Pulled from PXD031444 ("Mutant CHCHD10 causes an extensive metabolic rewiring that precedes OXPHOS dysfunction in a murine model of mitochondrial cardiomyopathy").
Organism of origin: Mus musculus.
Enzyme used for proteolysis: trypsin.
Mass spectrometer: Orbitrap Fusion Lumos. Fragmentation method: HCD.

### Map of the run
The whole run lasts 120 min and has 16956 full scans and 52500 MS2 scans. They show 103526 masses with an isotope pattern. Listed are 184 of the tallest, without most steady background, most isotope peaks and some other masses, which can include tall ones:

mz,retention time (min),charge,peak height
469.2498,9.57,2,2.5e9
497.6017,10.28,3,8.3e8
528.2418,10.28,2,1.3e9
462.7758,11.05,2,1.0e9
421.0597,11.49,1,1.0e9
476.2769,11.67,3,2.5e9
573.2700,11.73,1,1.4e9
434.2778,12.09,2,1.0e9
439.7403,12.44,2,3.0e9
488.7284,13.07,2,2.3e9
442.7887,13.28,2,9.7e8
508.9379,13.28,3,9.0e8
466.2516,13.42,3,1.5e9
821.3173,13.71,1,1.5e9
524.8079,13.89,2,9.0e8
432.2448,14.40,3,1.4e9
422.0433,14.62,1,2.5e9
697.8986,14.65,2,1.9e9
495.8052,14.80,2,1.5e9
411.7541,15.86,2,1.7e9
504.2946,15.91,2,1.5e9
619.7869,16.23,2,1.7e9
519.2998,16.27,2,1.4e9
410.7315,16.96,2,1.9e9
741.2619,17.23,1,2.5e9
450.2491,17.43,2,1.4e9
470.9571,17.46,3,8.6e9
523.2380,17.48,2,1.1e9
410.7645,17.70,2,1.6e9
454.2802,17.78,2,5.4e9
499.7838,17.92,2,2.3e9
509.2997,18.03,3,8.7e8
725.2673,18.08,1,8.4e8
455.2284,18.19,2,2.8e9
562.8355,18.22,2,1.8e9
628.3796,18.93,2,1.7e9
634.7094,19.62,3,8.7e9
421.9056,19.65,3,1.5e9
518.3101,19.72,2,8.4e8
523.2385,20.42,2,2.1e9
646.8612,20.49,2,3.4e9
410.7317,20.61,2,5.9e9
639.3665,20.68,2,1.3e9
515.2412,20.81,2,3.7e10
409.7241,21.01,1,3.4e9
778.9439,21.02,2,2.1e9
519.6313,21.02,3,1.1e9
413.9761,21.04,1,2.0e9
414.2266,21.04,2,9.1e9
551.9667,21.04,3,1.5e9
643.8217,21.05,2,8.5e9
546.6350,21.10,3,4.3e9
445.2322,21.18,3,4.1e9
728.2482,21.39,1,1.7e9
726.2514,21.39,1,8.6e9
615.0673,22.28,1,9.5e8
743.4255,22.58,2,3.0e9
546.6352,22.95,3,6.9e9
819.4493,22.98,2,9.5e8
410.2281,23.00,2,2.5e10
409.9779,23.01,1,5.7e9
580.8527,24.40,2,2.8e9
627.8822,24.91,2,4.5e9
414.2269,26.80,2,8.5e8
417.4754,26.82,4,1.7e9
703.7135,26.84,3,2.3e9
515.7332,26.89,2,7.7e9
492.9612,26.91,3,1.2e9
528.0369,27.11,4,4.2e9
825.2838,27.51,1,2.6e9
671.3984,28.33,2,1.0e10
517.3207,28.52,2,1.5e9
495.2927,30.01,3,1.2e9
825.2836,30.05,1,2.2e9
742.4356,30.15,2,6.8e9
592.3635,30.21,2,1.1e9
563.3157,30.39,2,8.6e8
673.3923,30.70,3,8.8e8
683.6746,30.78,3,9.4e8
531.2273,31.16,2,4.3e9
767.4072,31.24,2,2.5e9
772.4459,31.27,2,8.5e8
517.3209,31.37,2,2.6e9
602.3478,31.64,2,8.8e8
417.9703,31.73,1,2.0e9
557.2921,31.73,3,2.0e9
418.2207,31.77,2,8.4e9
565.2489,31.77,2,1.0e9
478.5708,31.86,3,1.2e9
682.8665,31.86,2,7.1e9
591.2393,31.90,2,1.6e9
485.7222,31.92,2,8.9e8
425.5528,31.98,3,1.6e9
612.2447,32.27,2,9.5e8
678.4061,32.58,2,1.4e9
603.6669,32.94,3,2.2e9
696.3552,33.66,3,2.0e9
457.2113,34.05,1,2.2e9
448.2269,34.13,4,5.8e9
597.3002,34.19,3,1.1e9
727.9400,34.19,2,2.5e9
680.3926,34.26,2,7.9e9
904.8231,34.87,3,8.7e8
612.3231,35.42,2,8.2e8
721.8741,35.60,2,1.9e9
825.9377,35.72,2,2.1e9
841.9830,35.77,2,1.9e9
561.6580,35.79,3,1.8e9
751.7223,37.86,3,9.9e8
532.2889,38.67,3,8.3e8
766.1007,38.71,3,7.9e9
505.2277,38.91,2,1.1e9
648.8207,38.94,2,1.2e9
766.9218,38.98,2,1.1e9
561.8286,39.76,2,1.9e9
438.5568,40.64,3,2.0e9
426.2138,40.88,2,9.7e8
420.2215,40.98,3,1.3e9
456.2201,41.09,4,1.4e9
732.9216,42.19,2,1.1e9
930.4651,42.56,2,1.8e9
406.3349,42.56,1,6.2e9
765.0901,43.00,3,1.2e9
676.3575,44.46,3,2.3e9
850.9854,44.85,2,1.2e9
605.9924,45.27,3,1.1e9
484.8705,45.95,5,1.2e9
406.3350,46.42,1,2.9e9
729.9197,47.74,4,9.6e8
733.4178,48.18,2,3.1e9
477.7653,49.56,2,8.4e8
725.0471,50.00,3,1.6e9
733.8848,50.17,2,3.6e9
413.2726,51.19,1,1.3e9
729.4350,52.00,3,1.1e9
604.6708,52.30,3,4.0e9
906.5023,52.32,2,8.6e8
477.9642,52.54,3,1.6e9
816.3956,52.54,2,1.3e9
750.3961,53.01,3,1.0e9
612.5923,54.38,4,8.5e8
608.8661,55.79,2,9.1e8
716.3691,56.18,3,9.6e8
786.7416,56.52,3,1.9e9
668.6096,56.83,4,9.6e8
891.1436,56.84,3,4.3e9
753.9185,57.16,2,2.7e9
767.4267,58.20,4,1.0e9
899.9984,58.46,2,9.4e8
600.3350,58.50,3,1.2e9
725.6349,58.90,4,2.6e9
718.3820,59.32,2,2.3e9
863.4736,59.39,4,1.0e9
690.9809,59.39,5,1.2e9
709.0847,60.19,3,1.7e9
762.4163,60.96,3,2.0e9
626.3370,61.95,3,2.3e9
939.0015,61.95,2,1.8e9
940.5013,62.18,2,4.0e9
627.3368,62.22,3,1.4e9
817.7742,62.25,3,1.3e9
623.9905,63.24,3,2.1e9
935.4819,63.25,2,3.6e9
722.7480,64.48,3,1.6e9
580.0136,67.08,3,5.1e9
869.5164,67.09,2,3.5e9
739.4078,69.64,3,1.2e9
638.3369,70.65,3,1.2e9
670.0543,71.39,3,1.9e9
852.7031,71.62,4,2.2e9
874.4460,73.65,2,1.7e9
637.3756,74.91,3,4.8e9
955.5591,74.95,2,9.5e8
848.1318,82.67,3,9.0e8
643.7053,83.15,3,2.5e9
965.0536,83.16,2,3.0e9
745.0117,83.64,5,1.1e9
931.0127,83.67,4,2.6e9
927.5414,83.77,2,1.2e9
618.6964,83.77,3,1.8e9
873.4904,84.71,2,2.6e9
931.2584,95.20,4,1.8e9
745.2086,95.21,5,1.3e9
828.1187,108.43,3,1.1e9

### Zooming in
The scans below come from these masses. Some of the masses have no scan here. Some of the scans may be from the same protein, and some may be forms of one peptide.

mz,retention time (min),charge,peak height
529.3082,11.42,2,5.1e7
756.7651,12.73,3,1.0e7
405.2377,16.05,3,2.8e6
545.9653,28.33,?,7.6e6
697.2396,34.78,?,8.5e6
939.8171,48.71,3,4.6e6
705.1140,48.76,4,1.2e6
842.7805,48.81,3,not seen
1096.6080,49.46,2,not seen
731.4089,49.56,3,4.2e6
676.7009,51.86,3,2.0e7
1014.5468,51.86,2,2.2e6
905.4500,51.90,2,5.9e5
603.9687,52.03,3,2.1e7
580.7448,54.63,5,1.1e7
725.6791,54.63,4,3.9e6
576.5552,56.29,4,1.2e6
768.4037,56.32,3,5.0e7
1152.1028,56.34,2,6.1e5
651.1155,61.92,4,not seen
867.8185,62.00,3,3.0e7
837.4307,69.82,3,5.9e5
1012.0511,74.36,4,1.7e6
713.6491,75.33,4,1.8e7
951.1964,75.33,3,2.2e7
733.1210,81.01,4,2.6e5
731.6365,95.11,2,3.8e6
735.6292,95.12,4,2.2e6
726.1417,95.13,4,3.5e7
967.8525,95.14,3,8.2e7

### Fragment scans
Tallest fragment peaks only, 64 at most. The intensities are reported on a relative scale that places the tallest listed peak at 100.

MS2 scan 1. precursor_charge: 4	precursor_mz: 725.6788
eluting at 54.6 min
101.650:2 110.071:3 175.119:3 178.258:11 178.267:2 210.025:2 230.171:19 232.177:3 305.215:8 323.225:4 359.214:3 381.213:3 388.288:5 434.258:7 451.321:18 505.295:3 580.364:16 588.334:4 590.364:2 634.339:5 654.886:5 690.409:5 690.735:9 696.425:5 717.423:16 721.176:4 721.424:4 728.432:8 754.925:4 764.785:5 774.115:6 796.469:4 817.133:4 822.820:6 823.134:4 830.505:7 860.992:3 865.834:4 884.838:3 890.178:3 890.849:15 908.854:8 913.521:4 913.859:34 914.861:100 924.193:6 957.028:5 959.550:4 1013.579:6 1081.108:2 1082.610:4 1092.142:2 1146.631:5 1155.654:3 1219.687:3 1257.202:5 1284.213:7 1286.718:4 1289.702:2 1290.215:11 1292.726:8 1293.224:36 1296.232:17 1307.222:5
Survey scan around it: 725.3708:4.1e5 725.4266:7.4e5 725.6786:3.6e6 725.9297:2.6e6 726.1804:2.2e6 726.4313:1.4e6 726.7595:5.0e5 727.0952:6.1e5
Peptide call: (tmtpro)-EAELK(tmtpro)EAEK(tmtpro)ELHEK(tmtpro)
Confidence in the match: 99%
Close rivals: none
Source protein: Septin-6 (Septin6, Q9R1T4) (or a close relative)
Fragment matches: 451.321 = y1; 717.423 = y3; 580.364 = y2; 690.735 = b10+++; 728.432 = b11+++; 305.215 = tag ion; 830.505 = y4; 434.258 = b1; 774.115 = b12+++; 822.820 = y13+++; 690.409 = b7++; 634.339 = b3; 654.886 = b6++; 696.425 = y6++; 721.176 = p-H2O++++; 817.133 = b13+++; 721.424 = p-NH3++++; 754.925 = b8++; 796.469 = y8++; 959.550 = y5; 110.071 = Imm-H; 860.992 = y9++; 505.295 = b2; 359.214 = y3++; 590.364 = b5++; 1092.142 = b11++

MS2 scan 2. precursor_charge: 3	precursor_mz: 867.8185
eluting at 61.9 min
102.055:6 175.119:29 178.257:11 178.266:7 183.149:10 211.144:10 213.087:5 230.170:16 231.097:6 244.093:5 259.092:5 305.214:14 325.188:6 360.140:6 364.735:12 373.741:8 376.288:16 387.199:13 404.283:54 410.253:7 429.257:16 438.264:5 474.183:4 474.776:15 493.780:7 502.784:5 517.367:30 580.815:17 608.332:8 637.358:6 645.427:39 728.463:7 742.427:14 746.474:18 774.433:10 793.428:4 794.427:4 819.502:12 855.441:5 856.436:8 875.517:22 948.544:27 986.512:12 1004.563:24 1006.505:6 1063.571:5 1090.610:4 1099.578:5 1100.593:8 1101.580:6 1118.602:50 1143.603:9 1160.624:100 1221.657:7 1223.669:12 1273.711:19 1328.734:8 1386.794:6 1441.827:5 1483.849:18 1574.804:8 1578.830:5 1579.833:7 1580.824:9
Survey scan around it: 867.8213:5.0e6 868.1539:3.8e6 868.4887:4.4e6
Peptide call: (tmtpro)-VLQTEENPLLPDEK(tmtpro)PDR
Confidence in the match: 99%
Close rivals: none
Source protein: Ecto-ADP-ribosyltransferase 3 (Art3, Q8R2G4)
Fragment matches: 1160.624 = y7; 404.283 = b1; 1118.602 = b7; 645.427 = b3; 517.367 = b2; 175.119 = y1; 948.544 = y5; 1004.563 = b6; 875.517 = b5; 1273.711 = y8; 1483.849 = y10; 746.474 = b4; 580.815 = y7++; 376.288 = a1; 474.776 = y5++; 305.214 = tag ion; 742.427 = y10++; 387.199 = y3; 986.512 = internal PDEK(tmtpro)PD; 819.502 = y4; 774.433 = internal PDEK(tmtpro); 183.149 = internal PL-CO; 211.144 = internal PL; 1143.603 = y7-NH3; 1328.734 = b9; 1100.593 = b7-H2O; 728.463 = b4-H2O; 410.253 = y4++; 231.097 = internal TE; 1101.580 = b7-NH3; 360.140 = internal TEE; 325.188 = internal NPL; 1386.794 = y9; 102.055 = Imm-E; 637.358 = y8++; 244.093 = internal EN; 1441.827 = b10; 259.092 = internal EE; 1063.571 = y6; 213.087 = internal PD; 1099.578 = y16++; 1090.610 = a7; 474.183 = internal TEEN

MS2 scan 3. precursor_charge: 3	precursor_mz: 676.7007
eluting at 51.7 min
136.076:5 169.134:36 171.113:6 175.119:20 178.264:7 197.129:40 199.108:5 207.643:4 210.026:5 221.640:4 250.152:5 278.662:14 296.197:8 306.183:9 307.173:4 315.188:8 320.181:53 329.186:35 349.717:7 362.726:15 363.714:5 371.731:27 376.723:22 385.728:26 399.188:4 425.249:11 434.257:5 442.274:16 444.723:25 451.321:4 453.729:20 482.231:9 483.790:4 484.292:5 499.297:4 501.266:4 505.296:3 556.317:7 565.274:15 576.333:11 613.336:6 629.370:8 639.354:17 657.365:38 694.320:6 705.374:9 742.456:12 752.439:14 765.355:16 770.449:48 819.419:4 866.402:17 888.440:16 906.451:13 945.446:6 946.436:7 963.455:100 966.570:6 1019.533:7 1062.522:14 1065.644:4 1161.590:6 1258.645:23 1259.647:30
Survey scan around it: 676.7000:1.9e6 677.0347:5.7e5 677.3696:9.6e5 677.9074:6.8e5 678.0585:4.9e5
Peptide call: (tmtpro)-HGGTIPVVPTAEFQDR
Confidence in the match: 99%
Close rivals: none
Source protein: Glutamate dehydrogenase 1, mitochondrial (Glud1, P26443)
Fragment matches: 963.455 = y8; 320.181 = b4-H2O++; 770.449 = b5; 197.129 = internal PV; 657.365 = b4; 169.134 = internal PV-CO; 329.186 = b4++; 1259.647 = y11 isotope; 385.728 = b5++; 1258.645 = y11; 376.723 = b5-H2O++; 175.119 = y1; 866.402 = y7; 639.354 = b4-H2O; 765.355 = y6; 442.274 = b1; 565.274 = y4; 752.439 = b5-H2O; 278.662 = b3++; 1062.522 = y9; 742.456 = a5; 425.249 = b6-H2O++; 482.231 = y8++; 296.197 = internal PVV; 629.370 = a4; 556.317 = b3; 946.436 = y8-NH3; 966.570 = b7; 694.320 = y5; 945.446 = y8-H2O; 171.113 = internal PT-CO; 1161.590 = y10; 434.257 = b6++; 250.152 = b2++; 199.108 = internal PT; 221.640 = b1++; 1065.644 = b8; 499.297 = b2; 399.188 = internal PTAE; 483.790 = b7++

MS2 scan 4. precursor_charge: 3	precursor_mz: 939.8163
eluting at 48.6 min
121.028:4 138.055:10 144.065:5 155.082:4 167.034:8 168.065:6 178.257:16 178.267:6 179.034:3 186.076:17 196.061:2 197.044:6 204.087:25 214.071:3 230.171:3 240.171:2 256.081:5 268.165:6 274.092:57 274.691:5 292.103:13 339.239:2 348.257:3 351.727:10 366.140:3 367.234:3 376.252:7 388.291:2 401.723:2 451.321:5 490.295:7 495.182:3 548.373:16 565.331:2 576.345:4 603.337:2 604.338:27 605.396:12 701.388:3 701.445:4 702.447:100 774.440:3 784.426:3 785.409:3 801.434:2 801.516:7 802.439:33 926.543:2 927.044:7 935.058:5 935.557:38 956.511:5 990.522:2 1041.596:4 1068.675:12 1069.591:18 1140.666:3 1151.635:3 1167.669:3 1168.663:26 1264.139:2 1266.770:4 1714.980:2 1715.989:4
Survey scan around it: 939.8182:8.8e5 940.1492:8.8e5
Peptide call: (tmtpro)-ANNPT(O-HexNAc1Hex1NeuAc2)PGLVPGPK(tmtpro)
Confidence in the match: 90%
Close rivals: none
Source protein: Ecto-ADP-ribosyltransferase 3 (Art3, Q8R2G4)
Fragment matches: 702.447 = y4; 274.092 = NeuAc-H2O oxonium; 935.557 = Y0++; 802.439 = b5; 604.338 = b3; 1168.663 = b9; 204.087 = HexNAc oxonium; 1069.591 = b8; 186.076 = HexNAc-H2O oxonium; 548.373 = y2; 292.103 = NeuAc oxonium; 605.396 = y3; 1068.675 = y8; 138.055 = HexNAc fragment oxonium; 351.727 = y4++; 490.295 = b2; 801.516 = y5; 376.252 = b1; 268.165 = internal PGL; 168.065 = HexNAc-2H2O oxonium; 144.065 = HexNAc fragment oxonium; 451.321 = y1; 274.691 = y2++; 956.511 = b7; 1266.770 = y10; 155.082 = internal PG; 576.345 = a3; 1041.596 = a8; 701.388 = b4; 366.140 = HexHexNAc oxonium; 367.234 = internal PGLV; 348.257 = a1; 774.440 = a5; 785.409 = b5-NH3; 784.426 = b5-H2O; 1140.666 = a9; 1151.635 = b9-NH3; 565.331 = internal PTPGLV

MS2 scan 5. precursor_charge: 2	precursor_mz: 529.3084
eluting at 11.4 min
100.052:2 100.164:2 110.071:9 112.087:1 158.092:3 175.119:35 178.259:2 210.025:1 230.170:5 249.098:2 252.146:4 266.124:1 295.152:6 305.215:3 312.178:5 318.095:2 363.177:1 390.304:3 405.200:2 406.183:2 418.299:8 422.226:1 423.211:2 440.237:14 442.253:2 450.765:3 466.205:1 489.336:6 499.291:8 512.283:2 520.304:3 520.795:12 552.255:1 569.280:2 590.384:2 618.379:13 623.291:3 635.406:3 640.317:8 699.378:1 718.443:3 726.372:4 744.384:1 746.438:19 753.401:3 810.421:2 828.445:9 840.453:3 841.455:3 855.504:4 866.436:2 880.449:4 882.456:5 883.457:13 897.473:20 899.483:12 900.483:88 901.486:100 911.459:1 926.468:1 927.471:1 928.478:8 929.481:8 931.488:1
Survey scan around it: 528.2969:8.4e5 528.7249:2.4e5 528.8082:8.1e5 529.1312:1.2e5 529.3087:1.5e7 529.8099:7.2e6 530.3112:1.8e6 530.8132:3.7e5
Peptide call: (tmtpro)-LAEGAHR
Confidence in the match: 60%
Close rivals: (tmtpro)-LEAGAHR (prob. 10%); another sequence or form (prob. 30%)
These differ by one swap of neighbours.
Fragment matches (best match): 175.119 = y1; 746.438 = b5; 440.237 = y4; 618.379 = b3; 520.795 = p-NH3++; 110.071 = Imm-H; 418.299 = b1; 640.317 = y6; 295.152 = y2-NH3; 489.336 = b2; 312.178 = y2; 390.304 = a1; 718.443 = a5; 158.092 = y1-NH3; 520.304 = p-H2O++; 305.215 = tag ion; 623.291 = y6-NH3; 423.211 = y4-NH3; 442.253 = b6++; 569.280 = y5; 590.384 = a3; 422.226 = y4-H2O; 552.255 = y5-NH3; 112.087 = Imm-R-NH3; 266.124 = internal GAH

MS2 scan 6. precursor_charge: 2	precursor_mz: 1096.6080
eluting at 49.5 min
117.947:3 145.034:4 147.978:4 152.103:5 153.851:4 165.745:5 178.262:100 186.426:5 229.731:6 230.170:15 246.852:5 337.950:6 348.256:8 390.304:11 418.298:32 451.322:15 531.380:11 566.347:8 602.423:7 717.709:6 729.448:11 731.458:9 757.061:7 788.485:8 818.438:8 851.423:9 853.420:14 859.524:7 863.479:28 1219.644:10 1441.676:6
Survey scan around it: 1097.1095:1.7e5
Peptide call: (tmtpro)-IIAEGANGPTTPEADK(tmtpro)
Confidence in the match: 99%
Close rivals: none
Source protein: Glutamate dehydrogenase 1, mitochondrial (Glud1, P26443)
Fragment matches: 418.298 = b1; 863.479 = y5; 451.322 = y1; 531.380 = b2; 390.304 = a1; 1219.644 = y9; 731.458 = b4; 566.347 = y2; 788.485 = b5; 602.423 = b3; 859.524 = b6

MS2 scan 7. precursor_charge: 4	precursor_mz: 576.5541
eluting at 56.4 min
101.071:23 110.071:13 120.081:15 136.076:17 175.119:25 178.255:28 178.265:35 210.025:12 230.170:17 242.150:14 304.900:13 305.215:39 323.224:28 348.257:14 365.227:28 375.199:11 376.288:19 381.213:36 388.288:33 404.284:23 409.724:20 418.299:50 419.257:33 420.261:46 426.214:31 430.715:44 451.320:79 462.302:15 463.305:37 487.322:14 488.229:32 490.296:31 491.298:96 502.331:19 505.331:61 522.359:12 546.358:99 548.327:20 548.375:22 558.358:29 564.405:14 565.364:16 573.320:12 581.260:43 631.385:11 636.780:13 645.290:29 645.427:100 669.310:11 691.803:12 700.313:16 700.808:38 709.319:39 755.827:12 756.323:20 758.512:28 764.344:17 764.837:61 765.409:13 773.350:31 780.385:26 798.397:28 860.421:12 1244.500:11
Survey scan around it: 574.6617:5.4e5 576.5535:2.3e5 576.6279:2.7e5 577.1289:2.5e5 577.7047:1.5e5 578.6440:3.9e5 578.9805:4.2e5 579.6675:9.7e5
Peptide call: (tmtpro)-IQVLQQQADDAEERAER
Confidence in the match: 99%
Close rivals: none
Source protein: Tropomyosin 3, related sequence 7 (Tpm3-rs7, D3Z2H9)
Fragment matches: 645.427 = b3; 546.358 = b2; 764.837 = y13-NH3++; 418.299 = b1; 430.715 = y7++; 581.260 = y10++; 305.215 = tag ion; 709.319 = y12++; 700.808 = y12-NH3++; 488.229 = y8++; 773.350 = y13++; 645.290 = y11++; 758.512 = b4; 175.119 = y1; 101.071 = Imm-Q; 764.344 = y13-H2O++; 700.313 = y12-H2O++; 636.780 = y11-NH3++; 860.421 = y7; 375.199 = y3

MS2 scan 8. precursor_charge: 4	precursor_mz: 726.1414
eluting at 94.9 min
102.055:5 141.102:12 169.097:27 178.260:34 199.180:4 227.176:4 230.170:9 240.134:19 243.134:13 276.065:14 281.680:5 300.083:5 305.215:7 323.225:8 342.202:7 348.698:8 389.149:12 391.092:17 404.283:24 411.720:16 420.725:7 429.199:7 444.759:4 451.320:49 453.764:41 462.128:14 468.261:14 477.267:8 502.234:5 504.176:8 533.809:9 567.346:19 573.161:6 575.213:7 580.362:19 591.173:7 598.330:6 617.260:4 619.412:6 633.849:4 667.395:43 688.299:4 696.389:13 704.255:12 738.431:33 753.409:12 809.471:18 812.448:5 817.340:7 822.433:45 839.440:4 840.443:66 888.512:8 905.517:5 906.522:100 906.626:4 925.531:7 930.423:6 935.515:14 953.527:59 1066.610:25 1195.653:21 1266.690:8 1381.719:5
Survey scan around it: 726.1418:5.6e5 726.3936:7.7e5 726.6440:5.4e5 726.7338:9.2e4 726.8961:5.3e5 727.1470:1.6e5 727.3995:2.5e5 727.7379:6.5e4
Peptide call: (tmtpro)-VYEGSILEADC(cam)DILIPAASEK(tmtpro)
Confidence in the match: 99%
Close rivals: none
Source protein: Glutamate dehydrogenase 1, mitochondrial (Glud1, P26443)
Fragment matches: 906.522 = y6; 840.443 = b5; 953.527 = b6; 451.320 = y1; 822.433 = b5-H2O; 667.395 = y3; 453.764 = y6++; 738.431 = y4; 169.097 = internal PA; 1066.610 = b7; 404.283 = b1; 1195.653 = b8; 240.134 = internal PAA; 580.362 = y2; 567.346 = b2; 809.471 = y5; 391.092 = internal DC(cam)D; 935.515 = b6-H2O; 462.128 = internal ADC(cam)D; 276.065 = internal DC(cam); 243.134 = internal LE; 696.389 = b3; 753.409 = b4; 389.149 = internal C(cam)DI; 141.102 = internal PA-CO; 888.512 = y6-H2O; 504.176 = internal DC(cam)DI; 1266.690 = b9; 305.215 = tag ion; 429.199 = internal LEAD; 342.202 = internal DIL; 925.531 = a6; 1381.719 = b10; 281.680 = y2-H2O++; 102.055 = Imm-E; 502.234 = internal C(cam)DIL; 812.448 = a5; 199.180 = internal IL-CO; 227.176 = internal IL; 444.759 = y6-H2O++

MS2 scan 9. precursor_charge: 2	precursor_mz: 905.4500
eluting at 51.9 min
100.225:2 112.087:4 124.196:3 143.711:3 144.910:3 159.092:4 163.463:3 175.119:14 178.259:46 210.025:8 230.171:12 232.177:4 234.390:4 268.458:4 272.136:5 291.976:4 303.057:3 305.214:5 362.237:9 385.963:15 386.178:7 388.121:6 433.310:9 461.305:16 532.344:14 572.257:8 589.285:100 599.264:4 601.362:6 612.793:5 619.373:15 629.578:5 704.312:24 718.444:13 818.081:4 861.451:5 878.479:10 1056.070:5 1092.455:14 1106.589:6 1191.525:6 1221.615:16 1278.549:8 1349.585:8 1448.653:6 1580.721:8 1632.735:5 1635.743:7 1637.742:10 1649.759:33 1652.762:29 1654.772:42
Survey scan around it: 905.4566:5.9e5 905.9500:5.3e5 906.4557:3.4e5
Peptide call: (tmtpro)-GVASVC(cam)VEDWNNR
Confidence in the match: 99%
Close rivals: none
Source protein: Immunoglobulin heavy constant mu (Ighm, P01872)
Fragment matches: 589.285 = y4; 704.312 = y5; 461.305 = b2; 1221.615 = b9; 619.373 = b4; 175.119 = y1; 532.344 = b3; 1092.455 = y8; 718.444 = b5; 878.479 = b6; 362.237 = b1; 433.310 = a2; 1349.585 = y11; 572.257 = y4-NH3; 1278.549 = y10; 386.178 = y3-NH3; 1191.525 = y9; 601.362 = b4-H2O; 1106.589 = b8; 1448.653 = y12; 305.214 = tag ion; 272.136 = y2-NH3; 159.092 = Imm-W; 112.087 = Imm-R-NH3

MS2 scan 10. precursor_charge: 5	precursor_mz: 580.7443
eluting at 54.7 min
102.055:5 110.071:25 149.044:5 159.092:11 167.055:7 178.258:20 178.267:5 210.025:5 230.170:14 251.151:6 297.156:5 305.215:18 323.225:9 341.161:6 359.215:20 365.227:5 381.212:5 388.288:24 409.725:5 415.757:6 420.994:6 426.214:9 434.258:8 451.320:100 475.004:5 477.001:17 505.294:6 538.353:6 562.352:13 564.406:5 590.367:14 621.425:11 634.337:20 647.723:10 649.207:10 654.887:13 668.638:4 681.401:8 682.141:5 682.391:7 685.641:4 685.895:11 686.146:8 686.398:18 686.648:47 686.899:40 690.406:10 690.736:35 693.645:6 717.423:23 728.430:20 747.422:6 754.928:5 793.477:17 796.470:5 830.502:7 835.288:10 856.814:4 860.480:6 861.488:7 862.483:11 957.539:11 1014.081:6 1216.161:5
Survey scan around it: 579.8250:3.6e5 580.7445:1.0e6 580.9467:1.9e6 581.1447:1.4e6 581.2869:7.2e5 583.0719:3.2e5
The same neutral mass as scan 1, in a different charge state and at about the same time. Recurring here: scan 1's b8++, b10+++, b11+++, y1, y3, y3++, y4 and y8++.
Peptide call: (tmtpro)-EAELK(tmtpro)EAEK(tmtpro)ELHEK(tmtpro)
Confidence in the match: 99%
Close rivals: none
Source protein: Septin-6 (Septin6, Q9R1T4) (or a close relative)
Fragment matches: 451.320 = y1; 690.736 = b10+++; 110.071 = Imm-H; 717.423 = y3; 359.215 = y3++; 634.337 = b3; 728.430 = b11+++; 305.215 = tag ion; 590.367 = b5++; 562.352 = y2-H2O; 654.887 = b6++; 690.406 = b7++; 647.723 = b9+++; 681.401 = b7-H2O++; 434.258 = b1; 830.502 = y4; 251.151 = internal LH; 747.422 = b4; 505.294 = b2; 415.757 = y4++; 796.470 = y8++; 102.055 = Imm-E; 754.928 = b8++

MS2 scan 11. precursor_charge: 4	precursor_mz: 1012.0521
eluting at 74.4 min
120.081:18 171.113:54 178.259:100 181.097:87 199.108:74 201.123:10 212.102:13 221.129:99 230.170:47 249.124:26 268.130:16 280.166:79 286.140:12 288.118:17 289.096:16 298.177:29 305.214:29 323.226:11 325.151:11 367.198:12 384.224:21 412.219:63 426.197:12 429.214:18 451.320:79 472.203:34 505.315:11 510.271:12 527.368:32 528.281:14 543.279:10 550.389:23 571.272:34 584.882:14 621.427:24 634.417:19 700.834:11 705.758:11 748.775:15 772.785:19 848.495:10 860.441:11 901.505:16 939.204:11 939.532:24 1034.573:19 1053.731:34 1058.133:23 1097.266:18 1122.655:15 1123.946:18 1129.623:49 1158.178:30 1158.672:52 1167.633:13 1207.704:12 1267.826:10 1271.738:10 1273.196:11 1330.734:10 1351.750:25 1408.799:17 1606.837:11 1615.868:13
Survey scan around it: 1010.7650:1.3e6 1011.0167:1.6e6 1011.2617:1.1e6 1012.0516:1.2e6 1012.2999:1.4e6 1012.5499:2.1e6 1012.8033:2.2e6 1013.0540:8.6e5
Peptide call: TFPTVNPSTGEVIC(cam)QVAEGNK(tmtpro)EDVDK(tmtpro)AVK(tmtpro)
Confidence in the match: 99%
Close rivals: none
Source protein: Aldehyde dehydrogenase, mitochondrial (Aldh2, P47738)
Fragment matches: 221.129 = a2; 451.320 = y1; 280.166 = internal PTV-H2O; 412.219 = internal PTVN; 1158.672 = y13++ isotope; 571.272 = internal PSTGEV; 472.203 = internal PSTGE; 1053.731 = y4; 527.368 = y4++; 1158.178 = y13++; 305.214 = tag ion; 298.177 = internal PTV; 249.124 = b2; 1351.750 = y16++; 621.427 = y3; 939.532 = y17+++ isotope; 550.389 = y2; 1058.133 = y11++; 634.417 = y6++; 120.081 = Imm-F; 429.214 = b4-H2O; 288.118 = internal TGE; 268.130 = internal PST-H2O; 901.505 = y16+++; 1122.655 = y12++; 748.775 = y12+++; 584.882 = y5++; 528.281 = b5-H2O; 1207.704 = y14++; 286.140 = internal PST; 939.204 = y17+++; 705.758 = y11+++; 1271.738 = y15++; 1267.826 = y6

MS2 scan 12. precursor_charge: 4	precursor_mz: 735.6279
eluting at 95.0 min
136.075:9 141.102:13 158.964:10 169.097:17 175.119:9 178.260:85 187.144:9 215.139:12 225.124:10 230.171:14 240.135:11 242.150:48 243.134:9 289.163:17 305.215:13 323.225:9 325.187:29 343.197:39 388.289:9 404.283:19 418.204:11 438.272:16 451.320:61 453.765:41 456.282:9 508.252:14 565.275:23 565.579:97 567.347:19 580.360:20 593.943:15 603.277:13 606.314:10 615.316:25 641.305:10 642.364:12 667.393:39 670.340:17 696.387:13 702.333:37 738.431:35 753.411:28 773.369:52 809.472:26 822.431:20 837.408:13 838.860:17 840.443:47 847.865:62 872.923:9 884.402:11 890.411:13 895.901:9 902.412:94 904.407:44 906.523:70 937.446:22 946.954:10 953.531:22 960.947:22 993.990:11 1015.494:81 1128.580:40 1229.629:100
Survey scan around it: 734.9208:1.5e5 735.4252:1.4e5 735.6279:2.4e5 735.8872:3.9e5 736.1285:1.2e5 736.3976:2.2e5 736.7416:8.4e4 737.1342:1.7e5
Against scan 8, the neutral mass is about 37.95 Da heavier. Shared peaks include that scan's b6, y1, y2, y3, y4, y5, y6 and y6++.
Peptide call: (tmtpro)-VYEGSILEADC(cam)DILIPAASEK(tmtpro) with a calcium ion in place of two protons (+37.947 Da); the site is not settled
Confidence in the match: 90%
Close rivals: none
Source protein: Glutamate dehydrogenase 1, mitochondrial (Glud1, P26443)
Fragment matches: 906.523 = y6; 451.320 = y1; 840.443 = b5; 453.765 = y6++; 667.393 = y3; 738.431 = y4; 753.411 = b4; 809.472 = y5; 937.446 = y14++; 953.531 = b6; 580.360 = y2; 822.431 = b5-H2O; 404.283 = b1; 567.347 = b2; 696.387 = b3; 837.408 = y12++; 305.215 = tag ion; 240.135 = internal PAA; 993.990 = y15++; 872.923 = y13++; 136.075 = Imm-Y

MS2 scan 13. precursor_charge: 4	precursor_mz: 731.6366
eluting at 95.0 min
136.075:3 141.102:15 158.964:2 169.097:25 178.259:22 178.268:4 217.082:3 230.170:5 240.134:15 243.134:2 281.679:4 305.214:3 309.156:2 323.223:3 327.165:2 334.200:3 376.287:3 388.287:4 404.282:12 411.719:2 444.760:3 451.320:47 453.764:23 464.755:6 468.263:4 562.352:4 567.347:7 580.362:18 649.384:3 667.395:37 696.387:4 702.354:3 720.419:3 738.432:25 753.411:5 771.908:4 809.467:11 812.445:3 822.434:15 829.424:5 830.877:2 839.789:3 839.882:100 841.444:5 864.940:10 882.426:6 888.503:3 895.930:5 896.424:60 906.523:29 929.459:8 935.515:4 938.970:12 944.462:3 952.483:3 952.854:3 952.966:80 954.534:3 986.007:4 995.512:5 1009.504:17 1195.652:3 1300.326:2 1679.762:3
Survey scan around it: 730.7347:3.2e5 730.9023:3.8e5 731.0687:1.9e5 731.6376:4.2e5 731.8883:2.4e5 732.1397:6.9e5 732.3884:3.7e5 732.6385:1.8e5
Against scan 8, this peptide measures about 21.98 Da heavier. Shared peaks include scan 8's b8, y1, y2, y3, y4, y5, y6 and y6++.
Peptide call: (tmtpro)-VYEGSILEADC(cam)DILIPAASEK(tmtpro) and a sodium ion in place of a proton (+21.982 Da), position not fixed by the fragments
Confidence in the match: 90%
Close rivals: none
Source protein: Glutamate dehydrogenase 1, mitochondrial (Glud1, P26443)
Fragment matches: 451.320 = y1; 667.395 = y3; 906.523 = y6; 738.432 = y4; 169.097 = internal PA; 453.764 = y6++; 580.362 = y2; 240.134 = internal PAA; 822.434 = b5-H2O; 141.102 = internal PA-CO; 404.282 = b1; 809.467 = y5; 864.940 = y13++; 929.459 = y14++; 567.347 = b2; 829.424 = y12++; 753.411 = b4; 696.387 = b3; 771.908 = y11++; 935.515 = b6-H2O; 986.007 = y15++; 281.679 = y2-H2O++; 562.352 = y2-H2O; 888.503 = y6-H2O; 217.082 = internal SE; 376.287 = a1; 305.214 = tag ion; 444.760 = y6-H2O++; 720.419 = y4-H2O; 136.075 = Imm-Y; 1195.652 = b8; 334.200 = y3++; 649.384 = y3-H2O; 327.165 = internal PAAS; 243.134 = internal LE

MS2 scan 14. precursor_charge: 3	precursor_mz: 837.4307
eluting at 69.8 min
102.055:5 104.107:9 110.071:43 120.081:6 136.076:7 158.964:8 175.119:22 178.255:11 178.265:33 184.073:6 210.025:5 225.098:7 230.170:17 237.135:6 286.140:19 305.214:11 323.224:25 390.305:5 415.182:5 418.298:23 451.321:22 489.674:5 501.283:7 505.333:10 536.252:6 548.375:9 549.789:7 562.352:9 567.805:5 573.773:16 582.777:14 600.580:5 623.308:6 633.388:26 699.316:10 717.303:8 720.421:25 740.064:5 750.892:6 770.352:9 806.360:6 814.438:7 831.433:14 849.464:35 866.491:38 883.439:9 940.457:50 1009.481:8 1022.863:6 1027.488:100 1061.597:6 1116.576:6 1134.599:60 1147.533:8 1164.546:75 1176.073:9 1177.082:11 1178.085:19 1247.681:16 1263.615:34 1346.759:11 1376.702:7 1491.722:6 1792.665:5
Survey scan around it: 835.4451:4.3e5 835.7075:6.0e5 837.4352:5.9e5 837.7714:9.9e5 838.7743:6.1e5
Peptide call: (tmtpro)-ISGASEK(ac)DIVHSGLAYTMER
Confidence in the match: 90%
Close rivals: none
Source protein: Glutamate dehydrogenase 1, mitochondrial (Glud1, P26443)
Fragment matches: 1027.488 = y9; 1164.546 = y10; 1134.599 = b8; 940.457 = y8; 110.071 = Imm-H; 849.464 = b6; 1263.615 = y11; 633.388 = b4; 720.421 = b5; 418.298 = b1; 175.119 = y1; 286.140 = internal K(ac)D; 1247.681 = b9; 573.773 = y10-H2O++; 582.777 = y10++; 305.214 = tag ion; 1346.759 = b10; 699.316 = y5; 505.333 = b2; 562.352 = b3; 883.439 = y7; 770.352 = y6; 1147.533 = y10-NH3; 1009.481 = y9-H2O; 1376.702 = y12; 814.438 = b13++; 225.098 = internal HS; 136.076 = Imm-Y; 501.283 = b7-H2O++; 1491.722 = y13; 536.252 = y4; 1116.576 = b8-H2O; 237.135 = internal VH; 623.308 = y11-H2O++; 415.182 = internal EK(ac)D; 390.305 = a1; 567.805 = b8++; 102.055 = Imm-E

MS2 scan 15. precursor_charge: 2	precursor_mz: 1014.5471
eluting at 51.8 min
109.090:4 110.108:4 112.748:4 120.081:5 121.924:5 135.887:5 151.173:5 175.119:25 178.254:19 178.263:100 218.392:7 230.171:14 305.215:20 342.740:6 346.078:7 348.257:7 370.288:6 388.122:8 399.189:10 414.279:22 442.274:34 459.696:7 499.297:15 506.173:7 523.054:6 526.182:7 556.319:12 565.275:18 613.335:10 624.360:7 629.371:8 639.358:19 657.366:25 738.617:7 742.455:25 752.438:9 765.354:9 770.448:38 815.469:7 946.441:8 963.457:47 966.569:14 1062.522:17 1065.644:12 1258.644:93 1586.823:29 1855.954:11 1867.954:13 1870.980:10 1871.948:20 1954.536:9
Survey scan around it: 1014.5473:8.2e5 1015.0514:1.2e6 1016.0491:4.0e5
Same neutral mass as scan 3, at another charge and at about the same time. Shared peaks include scan 3's b7, b8, y1, y4, y6, y8, y9 and y11.
Peptide call: (tmtpro)-HGGTIPVVPTAEFQDR
Confidence in the match: 99%
Close rivals: none
Source protein: Glutamate dehydrogenase 1, mitochondrial (Glud1, P26443)
Fragment matches: 1258.644 = y11; 963.457 = y8; 770.448 = b5; 442.274 = b1; 1586.823 = y15; 742.455 = a5; 657.366 = b4; 175.119 = y1; 414.279 = a1; 305.215 = tag ion; 639.358 = b4-H2O; 565.275 = y4; 1062.522 = y9; 499.297 = b2; 966.569 = b7; 556.319 = b3; 1065.644 = b8; 399.189 = internal PTAE; 752.438 = b5-H2O; 765.354 = y6; 629.371 = a4; 120.081 = Imm-F

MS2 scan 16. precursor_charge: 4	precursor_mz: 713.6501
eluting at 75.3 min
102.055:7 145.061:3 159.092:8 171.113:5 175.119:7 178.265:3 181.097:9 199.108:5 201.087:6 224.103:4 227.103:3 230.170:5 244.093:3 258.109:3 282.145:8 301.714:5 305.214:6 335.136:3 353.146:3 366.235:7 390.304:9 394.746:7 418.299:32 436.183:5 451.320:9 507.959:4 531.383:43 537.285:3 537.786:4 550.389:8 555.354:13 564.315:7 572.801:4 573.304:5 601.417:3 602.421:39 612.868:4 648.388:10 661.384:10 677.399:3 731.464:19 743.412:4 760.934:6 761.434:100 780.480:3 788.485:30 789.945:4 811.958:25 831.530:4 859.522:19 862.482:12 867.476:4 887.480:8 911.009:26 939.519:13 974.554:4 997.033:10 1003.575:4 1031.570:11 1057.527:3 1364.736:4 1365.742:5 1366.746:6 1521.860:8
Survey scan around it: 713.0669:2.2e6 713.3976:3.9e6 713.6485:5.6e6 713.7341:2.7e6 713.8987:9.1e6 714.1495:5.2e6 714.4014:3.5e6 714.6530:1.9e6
Relative to scan 6, this peptide measures about 659.37 Da heavier. Shared peaks include that scan's b1, b2, b3, b4, b5 and b6.
Peptide call: (tmtpro)-IIAEGAN(deam)GPTTPEADK(tmtpro)IFLER
Confidence in the match: 99%
Close rivals: none
Source protein: Glutamate dehydrogenase 1, mitochondrial (Glud1, P26443)
Fragment matches: 761.434 = y10++; 531.383 = b2; 602.421 = b3; 418.299 = b1; 788.485 = b5; 911.009 = y13++; 811.958 = y11++; 731.464 = b4; 859.522 = b6; 555.354 = y6++; 939.519 = y14++; 862.482 = y12++; 1031.570 = b8; 997.033 = y15++; 648.388 = y8++; 390.304 = a1; 181.097 = internal PT-H2O; 1521.860 = y10; 102.055 = Imm-E; 564.315 = y4; 175.119 = y1; 201.087 = internal AE; 305.214 = tag ion; 171.113 = internal PT-CO; 199.108 = internal PT; 612.868 = y7++; 507.959 = y10+++; 974.554 = b7; 831.530 = a6; 1003.575 = a8; 227.103 = internal PE; 258.109 = internal AEG; 244.093 = internal GAN(deam); 677.399 = y5

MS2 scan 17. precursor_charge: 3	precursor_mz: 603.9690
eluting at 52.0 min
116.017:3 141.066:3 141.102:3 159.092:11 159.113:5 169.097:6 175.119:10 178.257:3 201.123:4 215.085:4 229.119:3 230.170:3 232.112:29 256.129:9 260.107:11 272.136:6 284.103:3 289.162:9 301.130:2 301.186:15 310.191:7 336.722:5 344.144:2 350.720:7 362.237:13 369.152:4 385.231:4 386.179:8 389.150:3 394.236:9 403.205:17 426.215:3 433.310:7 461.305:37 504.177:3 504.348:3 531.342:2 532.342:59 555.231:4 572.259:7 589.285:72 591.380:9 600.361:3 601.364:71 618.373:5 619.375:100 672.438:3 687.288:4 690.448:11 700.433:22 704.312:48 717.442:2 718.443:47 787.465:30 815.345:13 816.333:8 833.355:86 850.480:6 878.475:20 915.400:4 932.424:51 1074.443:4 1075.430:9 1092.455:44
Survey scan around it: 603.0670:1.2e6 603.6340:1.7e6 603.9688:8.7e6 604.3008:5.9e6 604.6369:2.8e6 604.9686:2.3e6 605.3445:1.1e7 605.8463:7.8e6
The same neutral mass as scan 9, at another charge and at about the same time. The peaks in common include scan 9's b3, b4, b5, b6, y1, y4, y5 and y8.
Peptide call: (tmtpro)-GVASVC(cam)VEDWNNR
Confidence in the match: 99%
Close rivals: none
Source protein: Immunoglobulin heavy constant mu (Ighm, P01872)
Fragment matches: 619.375 = b4; 833.355 = y6; 589.285 = y4; 601.364 = b4-H2O; 532.342 = b3; 932.424 = y7; 704.312 = y5; 718.443 = b5; 1092.455 = y8; 461.305 = b2; 232.112 = internal VC(cam)-CO; 700.433 = b5-H2O; 878.475 = b6; 403.205 = y3; 362.237 = b1; 815.345 = y6-H2O; 159.092 = Imm-W; 260.107 = internal VC(cam); 690.448 = a5; 175.119 = y1; 591.380 = a4; 1075.430 = y8-NH3; 289.162 = y2; 386.179 = y3-NH3; 816.333 = y6-NH3; 433.310 = a2; 572.259 = y4-NH3; 272.136 = y2-NH3; 850.480 = a6; 687.288 = y5-NH3; 915.400 = y7-NH3; 1074.443 = y8-H2O; 201.123 = internal VE-CO; 229.119 = internal VE; 389.150 = internal C(cam)VE; 504.177 = internal C(cam)VED; 504.348 = a3; 301.130 = internal WN; 344.144 = y5-NH3++

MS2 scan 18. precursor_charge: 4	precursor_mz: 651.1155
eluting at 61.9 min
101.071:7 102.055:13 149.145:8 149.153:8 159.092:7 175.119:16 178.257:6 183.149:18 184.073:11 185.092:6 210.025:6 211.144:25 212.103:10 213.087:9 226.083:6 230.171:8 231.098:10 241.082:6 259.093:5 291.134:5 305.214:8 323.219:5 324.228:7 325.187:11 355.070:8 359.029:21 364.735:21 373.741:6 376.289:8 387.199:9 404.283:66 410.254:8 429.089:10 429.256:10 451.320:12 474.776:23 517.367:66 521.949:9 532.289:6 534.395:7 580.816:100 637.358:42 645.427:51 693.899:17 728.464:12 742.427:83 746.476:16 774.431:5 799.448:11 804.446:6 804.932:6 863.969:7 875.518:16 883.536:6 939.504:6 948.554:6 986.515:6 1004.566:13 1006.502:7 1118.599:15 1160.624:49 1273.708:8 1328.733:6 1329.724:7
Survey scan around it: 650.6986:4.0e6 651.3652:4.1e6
Same neutral mass as scan 2, in a different charge state and at about the same time. The peaks in common include scan 2's y3, y4++, y5++, y7, y7++, y8, y8++ and y10++.
Peptide call: (tmtpro)-VLQTEENPLLPDEK(tmtpro)PDR
Confidence in the match: 99%
Close rivals: none
Source protein: Ecto-ADP-ribosyltransferase 3 (Art3, Q8R2G4)
Fragment matches: 580.816 = y7++; 742.427 = y10++; 517.367 = b2; 404.283 = b1; 645.427 = b3; 1160.624 = y7; 637.358 = y8++; 211.144 = internal PL; 474.776 = y5++; 183.149 = internal PL-CO; 693.899 = y9++; 175.119 = y1; 875.518 = b5; 746.476 = b4; 1118.599 = b7; 102.055 = Imm-E; 1004.566 = b6; 728.464 = b4-H2O; 325.187 = internal NPL; 799.448 = y11++; 212.103 = internal NP; 231.098 = internal TE; 213.087 = internal PD; 387.199 = y3; 376.289 = a1; 305.214 = tag ion; 1273.708 = y8; 410.254 = y4++; 101.071 = Imm-Q; 324.228 = internal PLL; 863.969 = y12++; 986.515 = internal PDEK(tmtpro)PD; 241.082 = internal EE-H2O; 185.092 = internal PD-CO; 532.289 = y6++; 1328.733 = b9; 774.431 = internal PDEK(tmtpro); 259.093 = internal EE

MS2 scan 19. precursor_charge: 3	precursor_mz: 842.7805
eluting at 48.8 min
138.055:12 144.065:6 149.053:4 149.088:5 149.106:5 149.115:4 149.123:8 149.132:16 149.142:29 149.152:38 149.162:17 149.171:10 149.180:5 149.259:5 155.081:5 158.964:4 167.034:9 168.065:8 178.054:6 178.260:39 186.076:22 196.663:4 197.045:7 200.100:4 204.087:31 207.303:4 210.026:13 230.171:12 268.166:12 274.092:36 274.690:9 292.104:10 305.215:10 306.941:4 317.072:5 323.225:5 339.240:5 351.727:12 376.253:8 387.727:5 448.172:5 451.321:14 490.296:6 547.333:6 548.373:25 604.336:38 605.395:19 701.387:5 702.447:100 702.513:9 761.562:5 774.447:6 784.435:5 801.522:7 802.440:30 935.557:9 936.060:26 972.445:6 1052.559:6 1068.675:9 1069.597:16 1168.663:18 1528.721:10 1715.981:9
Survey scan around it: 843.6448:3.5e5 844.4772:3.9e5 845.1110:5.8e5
Peptide call: (tmtpro)-ANNPT(O-HexNAc1Hex1NeuAc1)PGLVPGPK(tmtpro)
Confidence in the match: 90%
Close rivals: none
Source protein: Ecto-ADP-ribosyltransferase 3 (Art3, Q8R2G4)
Fragment matches: 702.447 = y4; 604.336 = b3; 274.092 = NeuAc-H2O oxonium; 204.087 = HexNAc oxonium; 802.440 = b5; 548.373 = y2; 186.076 = HexNAc-H2O oxonium; 605.395 = y3; 1168.663 = b9; 1069.597 = b8; 451.321 = y1; 351.727 = y4++; 268.166 = internal PGL; 138.055 = HexNAc fragment oxonium; 305.215 = tag ion; 292.104 = NeuAc oxonium; 274.690 = y2++; 935.557 = Y0++; 1068.675 = y8; 376.253 = b1; 168.065 = HexNAc-2H2O oxonium; 801.522 = y5; 490.296 = b2; 774.447 = a5; 144.065 = HexNAc fragment oxonium; 784.435 = b5-H2O; 155.081 = internal PG; 701.387 = b4

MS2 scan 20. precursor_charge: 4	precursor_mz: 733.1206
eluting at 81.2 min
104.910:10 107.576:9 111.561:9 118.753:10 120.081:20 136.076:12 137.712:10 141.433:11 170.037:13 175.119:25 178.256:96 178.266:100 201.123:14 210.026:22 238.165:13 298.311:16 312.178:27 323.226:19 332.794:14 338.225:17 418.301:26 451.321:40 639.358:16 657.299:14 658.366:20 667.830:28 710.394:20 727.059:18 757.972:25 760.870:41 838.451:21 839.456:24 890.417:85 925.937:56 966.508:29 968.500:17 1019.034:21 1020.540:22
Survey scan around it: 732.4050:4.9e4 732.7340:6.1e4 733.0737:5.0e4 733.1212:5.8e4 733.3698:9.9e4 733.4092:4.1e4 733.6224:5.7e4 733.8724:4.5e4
Peptide call: (tmtpro)-AESDVERNEWMQALQQAVVEHR
Confidence in the match: 90%
Close rivals: none
Source protein: Arf-GAP with Rho-GAP domain, ANK repeat and PH domain-containing protein 1 (Arap1, Q4LDD4)
Fragment matches: 890.417 = b12++; 925.937 = b13++; 760.870 = b10++; 966.508 = y8; 667.830 = b9++; 312.178 = y2; 175.119 = y1; 838.451 = y7; 710.394 = y6; 639.358 = y5

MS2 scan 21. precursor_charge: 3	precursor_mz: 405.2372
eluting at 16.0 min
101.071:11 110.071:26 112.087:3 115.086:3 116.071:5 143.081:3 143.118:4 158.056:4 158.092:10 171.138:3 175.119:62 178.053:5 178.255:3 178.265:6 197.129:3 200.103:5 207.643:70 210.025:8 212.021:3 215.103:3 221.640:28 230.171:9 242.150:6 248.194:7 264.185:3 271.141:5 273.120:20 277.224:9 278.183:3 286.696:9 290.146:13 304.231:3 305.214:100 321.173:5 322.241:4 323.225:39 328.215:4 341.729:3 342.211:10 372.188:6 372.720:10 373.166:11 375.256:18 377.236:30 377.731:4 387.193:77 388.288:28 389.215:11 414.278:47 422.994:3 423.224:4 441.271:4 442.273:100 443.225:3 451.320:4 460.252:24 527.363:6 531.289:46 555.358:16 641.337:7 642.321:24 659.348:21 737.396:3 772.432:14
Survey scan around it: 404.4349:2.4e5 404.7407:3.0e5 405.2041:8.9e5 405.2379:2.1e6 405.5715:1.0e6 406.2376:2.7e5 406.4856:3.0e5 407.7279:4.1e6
Peptide call: (tmtpro)-HLQAAVDR
Confidence in the match: 99%
Close rivals: none
Source protein: Protein bicaudal D homolog 2 (Bicd2, Q921C5)
Fragment matches: 305.214 = tag ion; 442.273 = b1; 175.119 = y1; 414.278 = a1; 531.289 = y5; 221.640 = b1++; 110.071 = Imm-H; 642.321 = y6-NH3; 460.252 = y4; 659.348 = y6; 273.120 = y2-NH3; 555.358 = b2; 772.432 = y7; 290.146 = y2; 101.071 = Imm-Q; 389.215 = y3; 342.211 = b3++; 158.092 = y1-NH3; 641.337 = y6-H2O; 242.150 = internal LQ; 372.188 = y3-NH3; 527.363 = a2; 271.141 = internal QAA; 321.173 = y6-H2O++; 200.103 = internal QA; 377.731 = b4++; 112.087 = Imm-R-NH3; 443.225 = y4-NH3; 215.103 = internal VD; 115.086 = internal AA-CO; 278.183 = b2++; 143.081 = internal AA

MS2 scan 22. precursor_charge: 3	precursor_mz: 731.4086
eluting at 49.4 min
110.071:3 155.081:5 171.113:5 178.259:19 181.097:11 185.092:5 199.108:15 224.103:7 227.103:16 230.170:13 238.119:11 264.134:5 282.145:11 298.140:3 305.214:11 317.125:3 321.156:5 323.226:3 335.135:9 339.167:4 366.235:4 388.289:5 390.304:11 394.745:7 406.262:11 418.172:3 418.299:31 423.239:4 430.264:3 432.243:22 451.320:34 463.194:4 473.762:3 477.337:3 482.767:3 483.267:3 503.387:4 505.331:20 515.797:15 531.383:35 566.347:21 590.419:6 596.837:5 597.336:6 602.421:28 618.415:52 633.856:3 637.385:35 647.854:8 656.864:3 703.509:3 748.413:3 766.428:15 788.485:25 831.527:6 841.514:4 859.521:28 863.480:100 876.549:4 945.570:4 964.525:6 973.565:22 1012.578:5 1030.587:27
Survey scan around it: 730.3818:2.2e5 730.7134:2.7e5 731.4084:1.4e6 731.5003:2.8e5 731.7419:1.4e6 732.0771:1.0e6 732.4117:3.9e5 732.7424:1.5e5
The same neutral mass as scan 6, in a different charge state and at about the same time. Shared peaks include that scan's b1, b2, b3, b5, b6, y1, y2 and y5.
Peptide call: (tmtpro)-IIAEGANGPTTPEADK(tmtpro)
Confidence in the match: 99%
Close rivals: none
Source protein: Glutamate dehydrogenase 1, mitochondrial (Glud1, P26443)
Fragment matches: 863.480 = y5; 637.385 = y3; 531.383 = b2; 451.320 = y1; 418.299 = b1; 859.521 = b6; 602.421 = b3; 1030.587 = b8; 788.485 = b5; 973.565 = b7; 432.243 = y5++; 566.347 = y2; 227.103 = internal PE; 766.428 = y4; 199.108 = internal PT; 390.304 = a1; 181.097 = internal PT-H2O; 305.214 = tag ion; 964.525 = y6; 831.527 = a6; 1012.578 = b8-H2O; 171.113 = internal PT-CO; 155.081 = internal GP; 945.570 = a7; 423.239 = y5-H2O++; 841.514 = b6-H2O; 503.387 = a2; 298.140 = internal PEA; 483.267 = y6++ isotope; 748.413 = y4-H2O; 482.767 = y6++; 473.762 = y6-H2O++

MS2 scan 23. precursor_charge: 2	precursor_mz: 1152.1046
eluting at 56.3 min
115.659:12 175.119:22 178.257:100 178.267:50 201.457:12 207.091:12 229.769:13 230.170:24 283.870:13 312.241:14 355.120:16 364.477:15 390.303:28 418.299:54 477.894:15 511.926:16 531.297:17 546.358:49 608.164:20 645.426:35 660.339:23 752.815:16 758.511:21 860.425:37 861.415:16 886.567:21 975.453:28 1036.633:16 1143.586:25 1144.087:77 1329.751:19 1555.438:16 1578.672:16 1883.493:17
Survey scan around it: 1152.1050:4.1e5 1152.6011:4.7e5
The same neutral mass as scan 7, at another charge and at about the same time. Recurring here: scan 7's b1, b2, b3, b4, y1 and y7.
Peptide call: (tmtpro)-IQVLQQQADDAEERAER
Confidence in the match: 99%
Close rivals: none
Source protein: Tropomyosin 3, related sequence 7 (Tpm3-rs7, D3Z2H9)
Fragment matches: 418.299 = b1; 546.358 = b2; 860.425 = y7; 645.426 = b3; 975.453 = y8; 390.303 = a1; 1143.586 = p-NH3++; 660.339 = y5; 175.119 = y1; 886.567 = b5; 758.511 = b4; 531.297 = y4

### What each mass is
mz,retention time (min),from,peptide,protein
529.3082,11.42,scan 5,(tmtpro)-LAEGAHR (uncertain),-
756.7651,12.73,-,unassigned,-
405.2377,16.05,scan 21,(tmtpro)-HLQAAVDR,Bicd2
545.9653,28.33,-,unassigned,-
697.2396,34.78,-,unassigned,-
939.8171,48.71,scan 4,(tmtpro)-ANNPT(O-HexNAc1Hex1NeuAc2)PGLVPGPK(tmtpro),Art3
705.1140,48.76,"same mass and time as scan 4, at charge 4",(tmtpro)-ANNPT(O-HexNAc1Hex1NeuAc2)PGLVPGPK(tmtpro),Art3
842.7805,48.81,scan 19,(tmtpro)-ANNPT(O-HexNAc1Hex1NeuAc1)PGLVPGPK(tmtpro),Art3
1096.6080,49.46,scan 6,(tmtpro)-IIAEGANGPTTPEADK(tmtpro),Glud1
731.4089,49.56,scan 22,(tmtpro)-IIAEGANGPTTPEADK(tmtpro),Glud1
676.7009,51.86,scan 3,(tmtpro)-HGGTIPVVPTAEFQDR,Glud1
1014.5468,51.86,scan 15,(tmtpro)-HGGTIPVVPTAEFQDR,Glud1
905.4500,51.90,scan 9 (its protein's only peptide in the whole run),(tmtpro)-GVASVC(cam)VEDWNNR,Ighm (rests on one peptide)
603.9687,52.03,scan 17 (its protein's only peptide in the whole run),(tmtpro)-GVASVC(cam)VEDWNNR,Ighm (rests on one peptide)
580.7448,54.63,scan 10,(tmtpro)-EAELK(tmtpro)EAEK(tmtpro)ELHEK(tmtpro),Septin6 (or a close relative)
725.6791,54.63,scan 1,(tmtpro)-EAELK(tmtpro)EAEK(tmtpro)ELHEK(tmtpro),Septin6 (or a close relative)
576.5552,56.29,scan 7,(tmtpro)-IQVLQQQADDAEERAER,Tpm3-rs7
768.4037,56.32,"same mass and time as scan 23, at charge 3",(tmtpro)-IQVLQQQADDAEERAER,Tpm3-rs7
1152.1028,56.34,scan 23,(tmtpro)-IQVLQQQADDAEERAER,Tpm3-rs7
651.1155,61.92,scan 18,(tmtpro)-VLQTEENPLLPDEK(tmtpro)PDR,Art3
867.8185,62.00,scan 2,(tmtpro)-VLQTEENPLLPDEK(tmtpro)PDR,Art3
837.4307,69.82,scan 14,(tmtpro)-ISGASEK(ac)DIVHSGLAYTMER,Glud1
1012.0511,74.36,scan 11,TFPTVNPSTGEVIC(cam)QVAEGNK(tmtpro)EDVDK(tmtpro)AVK(tmtpro),Aldh2
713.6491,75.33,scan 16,(tmtpro)-IIAEGAN(deam)GPTTPEADK(tmtpro)IFLER,Glud1
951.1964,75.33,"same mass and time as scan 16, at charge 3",(tmtpro)-IIAEGAN(deam)GPTTPEADK(tmtpro)IFLER,Glud1
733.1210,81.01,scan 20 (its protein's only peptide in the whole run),(tmtpro)-AESDVERNEWMQALQQAVVEHR,Arap1 (rests on one peptide)
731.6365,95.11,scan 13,(tmtpro)-VYEGSILEADC(cam)DILIPAASEK(tmtpro) with a sodium ion in place of a proton (+21.982 Da) (unlocalised),Glud1
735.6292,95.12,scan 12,"(tmtpro)-VYEGSILEADC(cam)DILIPAASEK(tmtpro) and a calcium ion in place of two protons (+37.947 Da), position not fixed by the fragments",Glud1
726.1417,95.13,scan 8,(tmtpro)-VYEGSILEADC(cam)DILIPAASEK(tmtpro),Glud1
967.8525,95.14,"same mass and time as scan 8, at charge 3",(tmtpro)-VYEGSILEADC(cam)DILIPAASEK(tmtpro),Glud1

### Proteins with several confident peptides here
- Scans 2, 4, 18 and 19: 2 peptides of Ecto-ADP-ribosyltransferase 3 (Art3, Q8R2G4). These scans cover residues 306-322 and 327-339 of its 371 residues.
- Scans 3, 6, 8, 12, 13, 14, 15, 16 and 22: 5 peptides of Glutamate dehydrogenase 1, mitochondrial (Glud1, P26443). These scans cover residues 366-386, 400-420 and 481-516 of its 558 residues.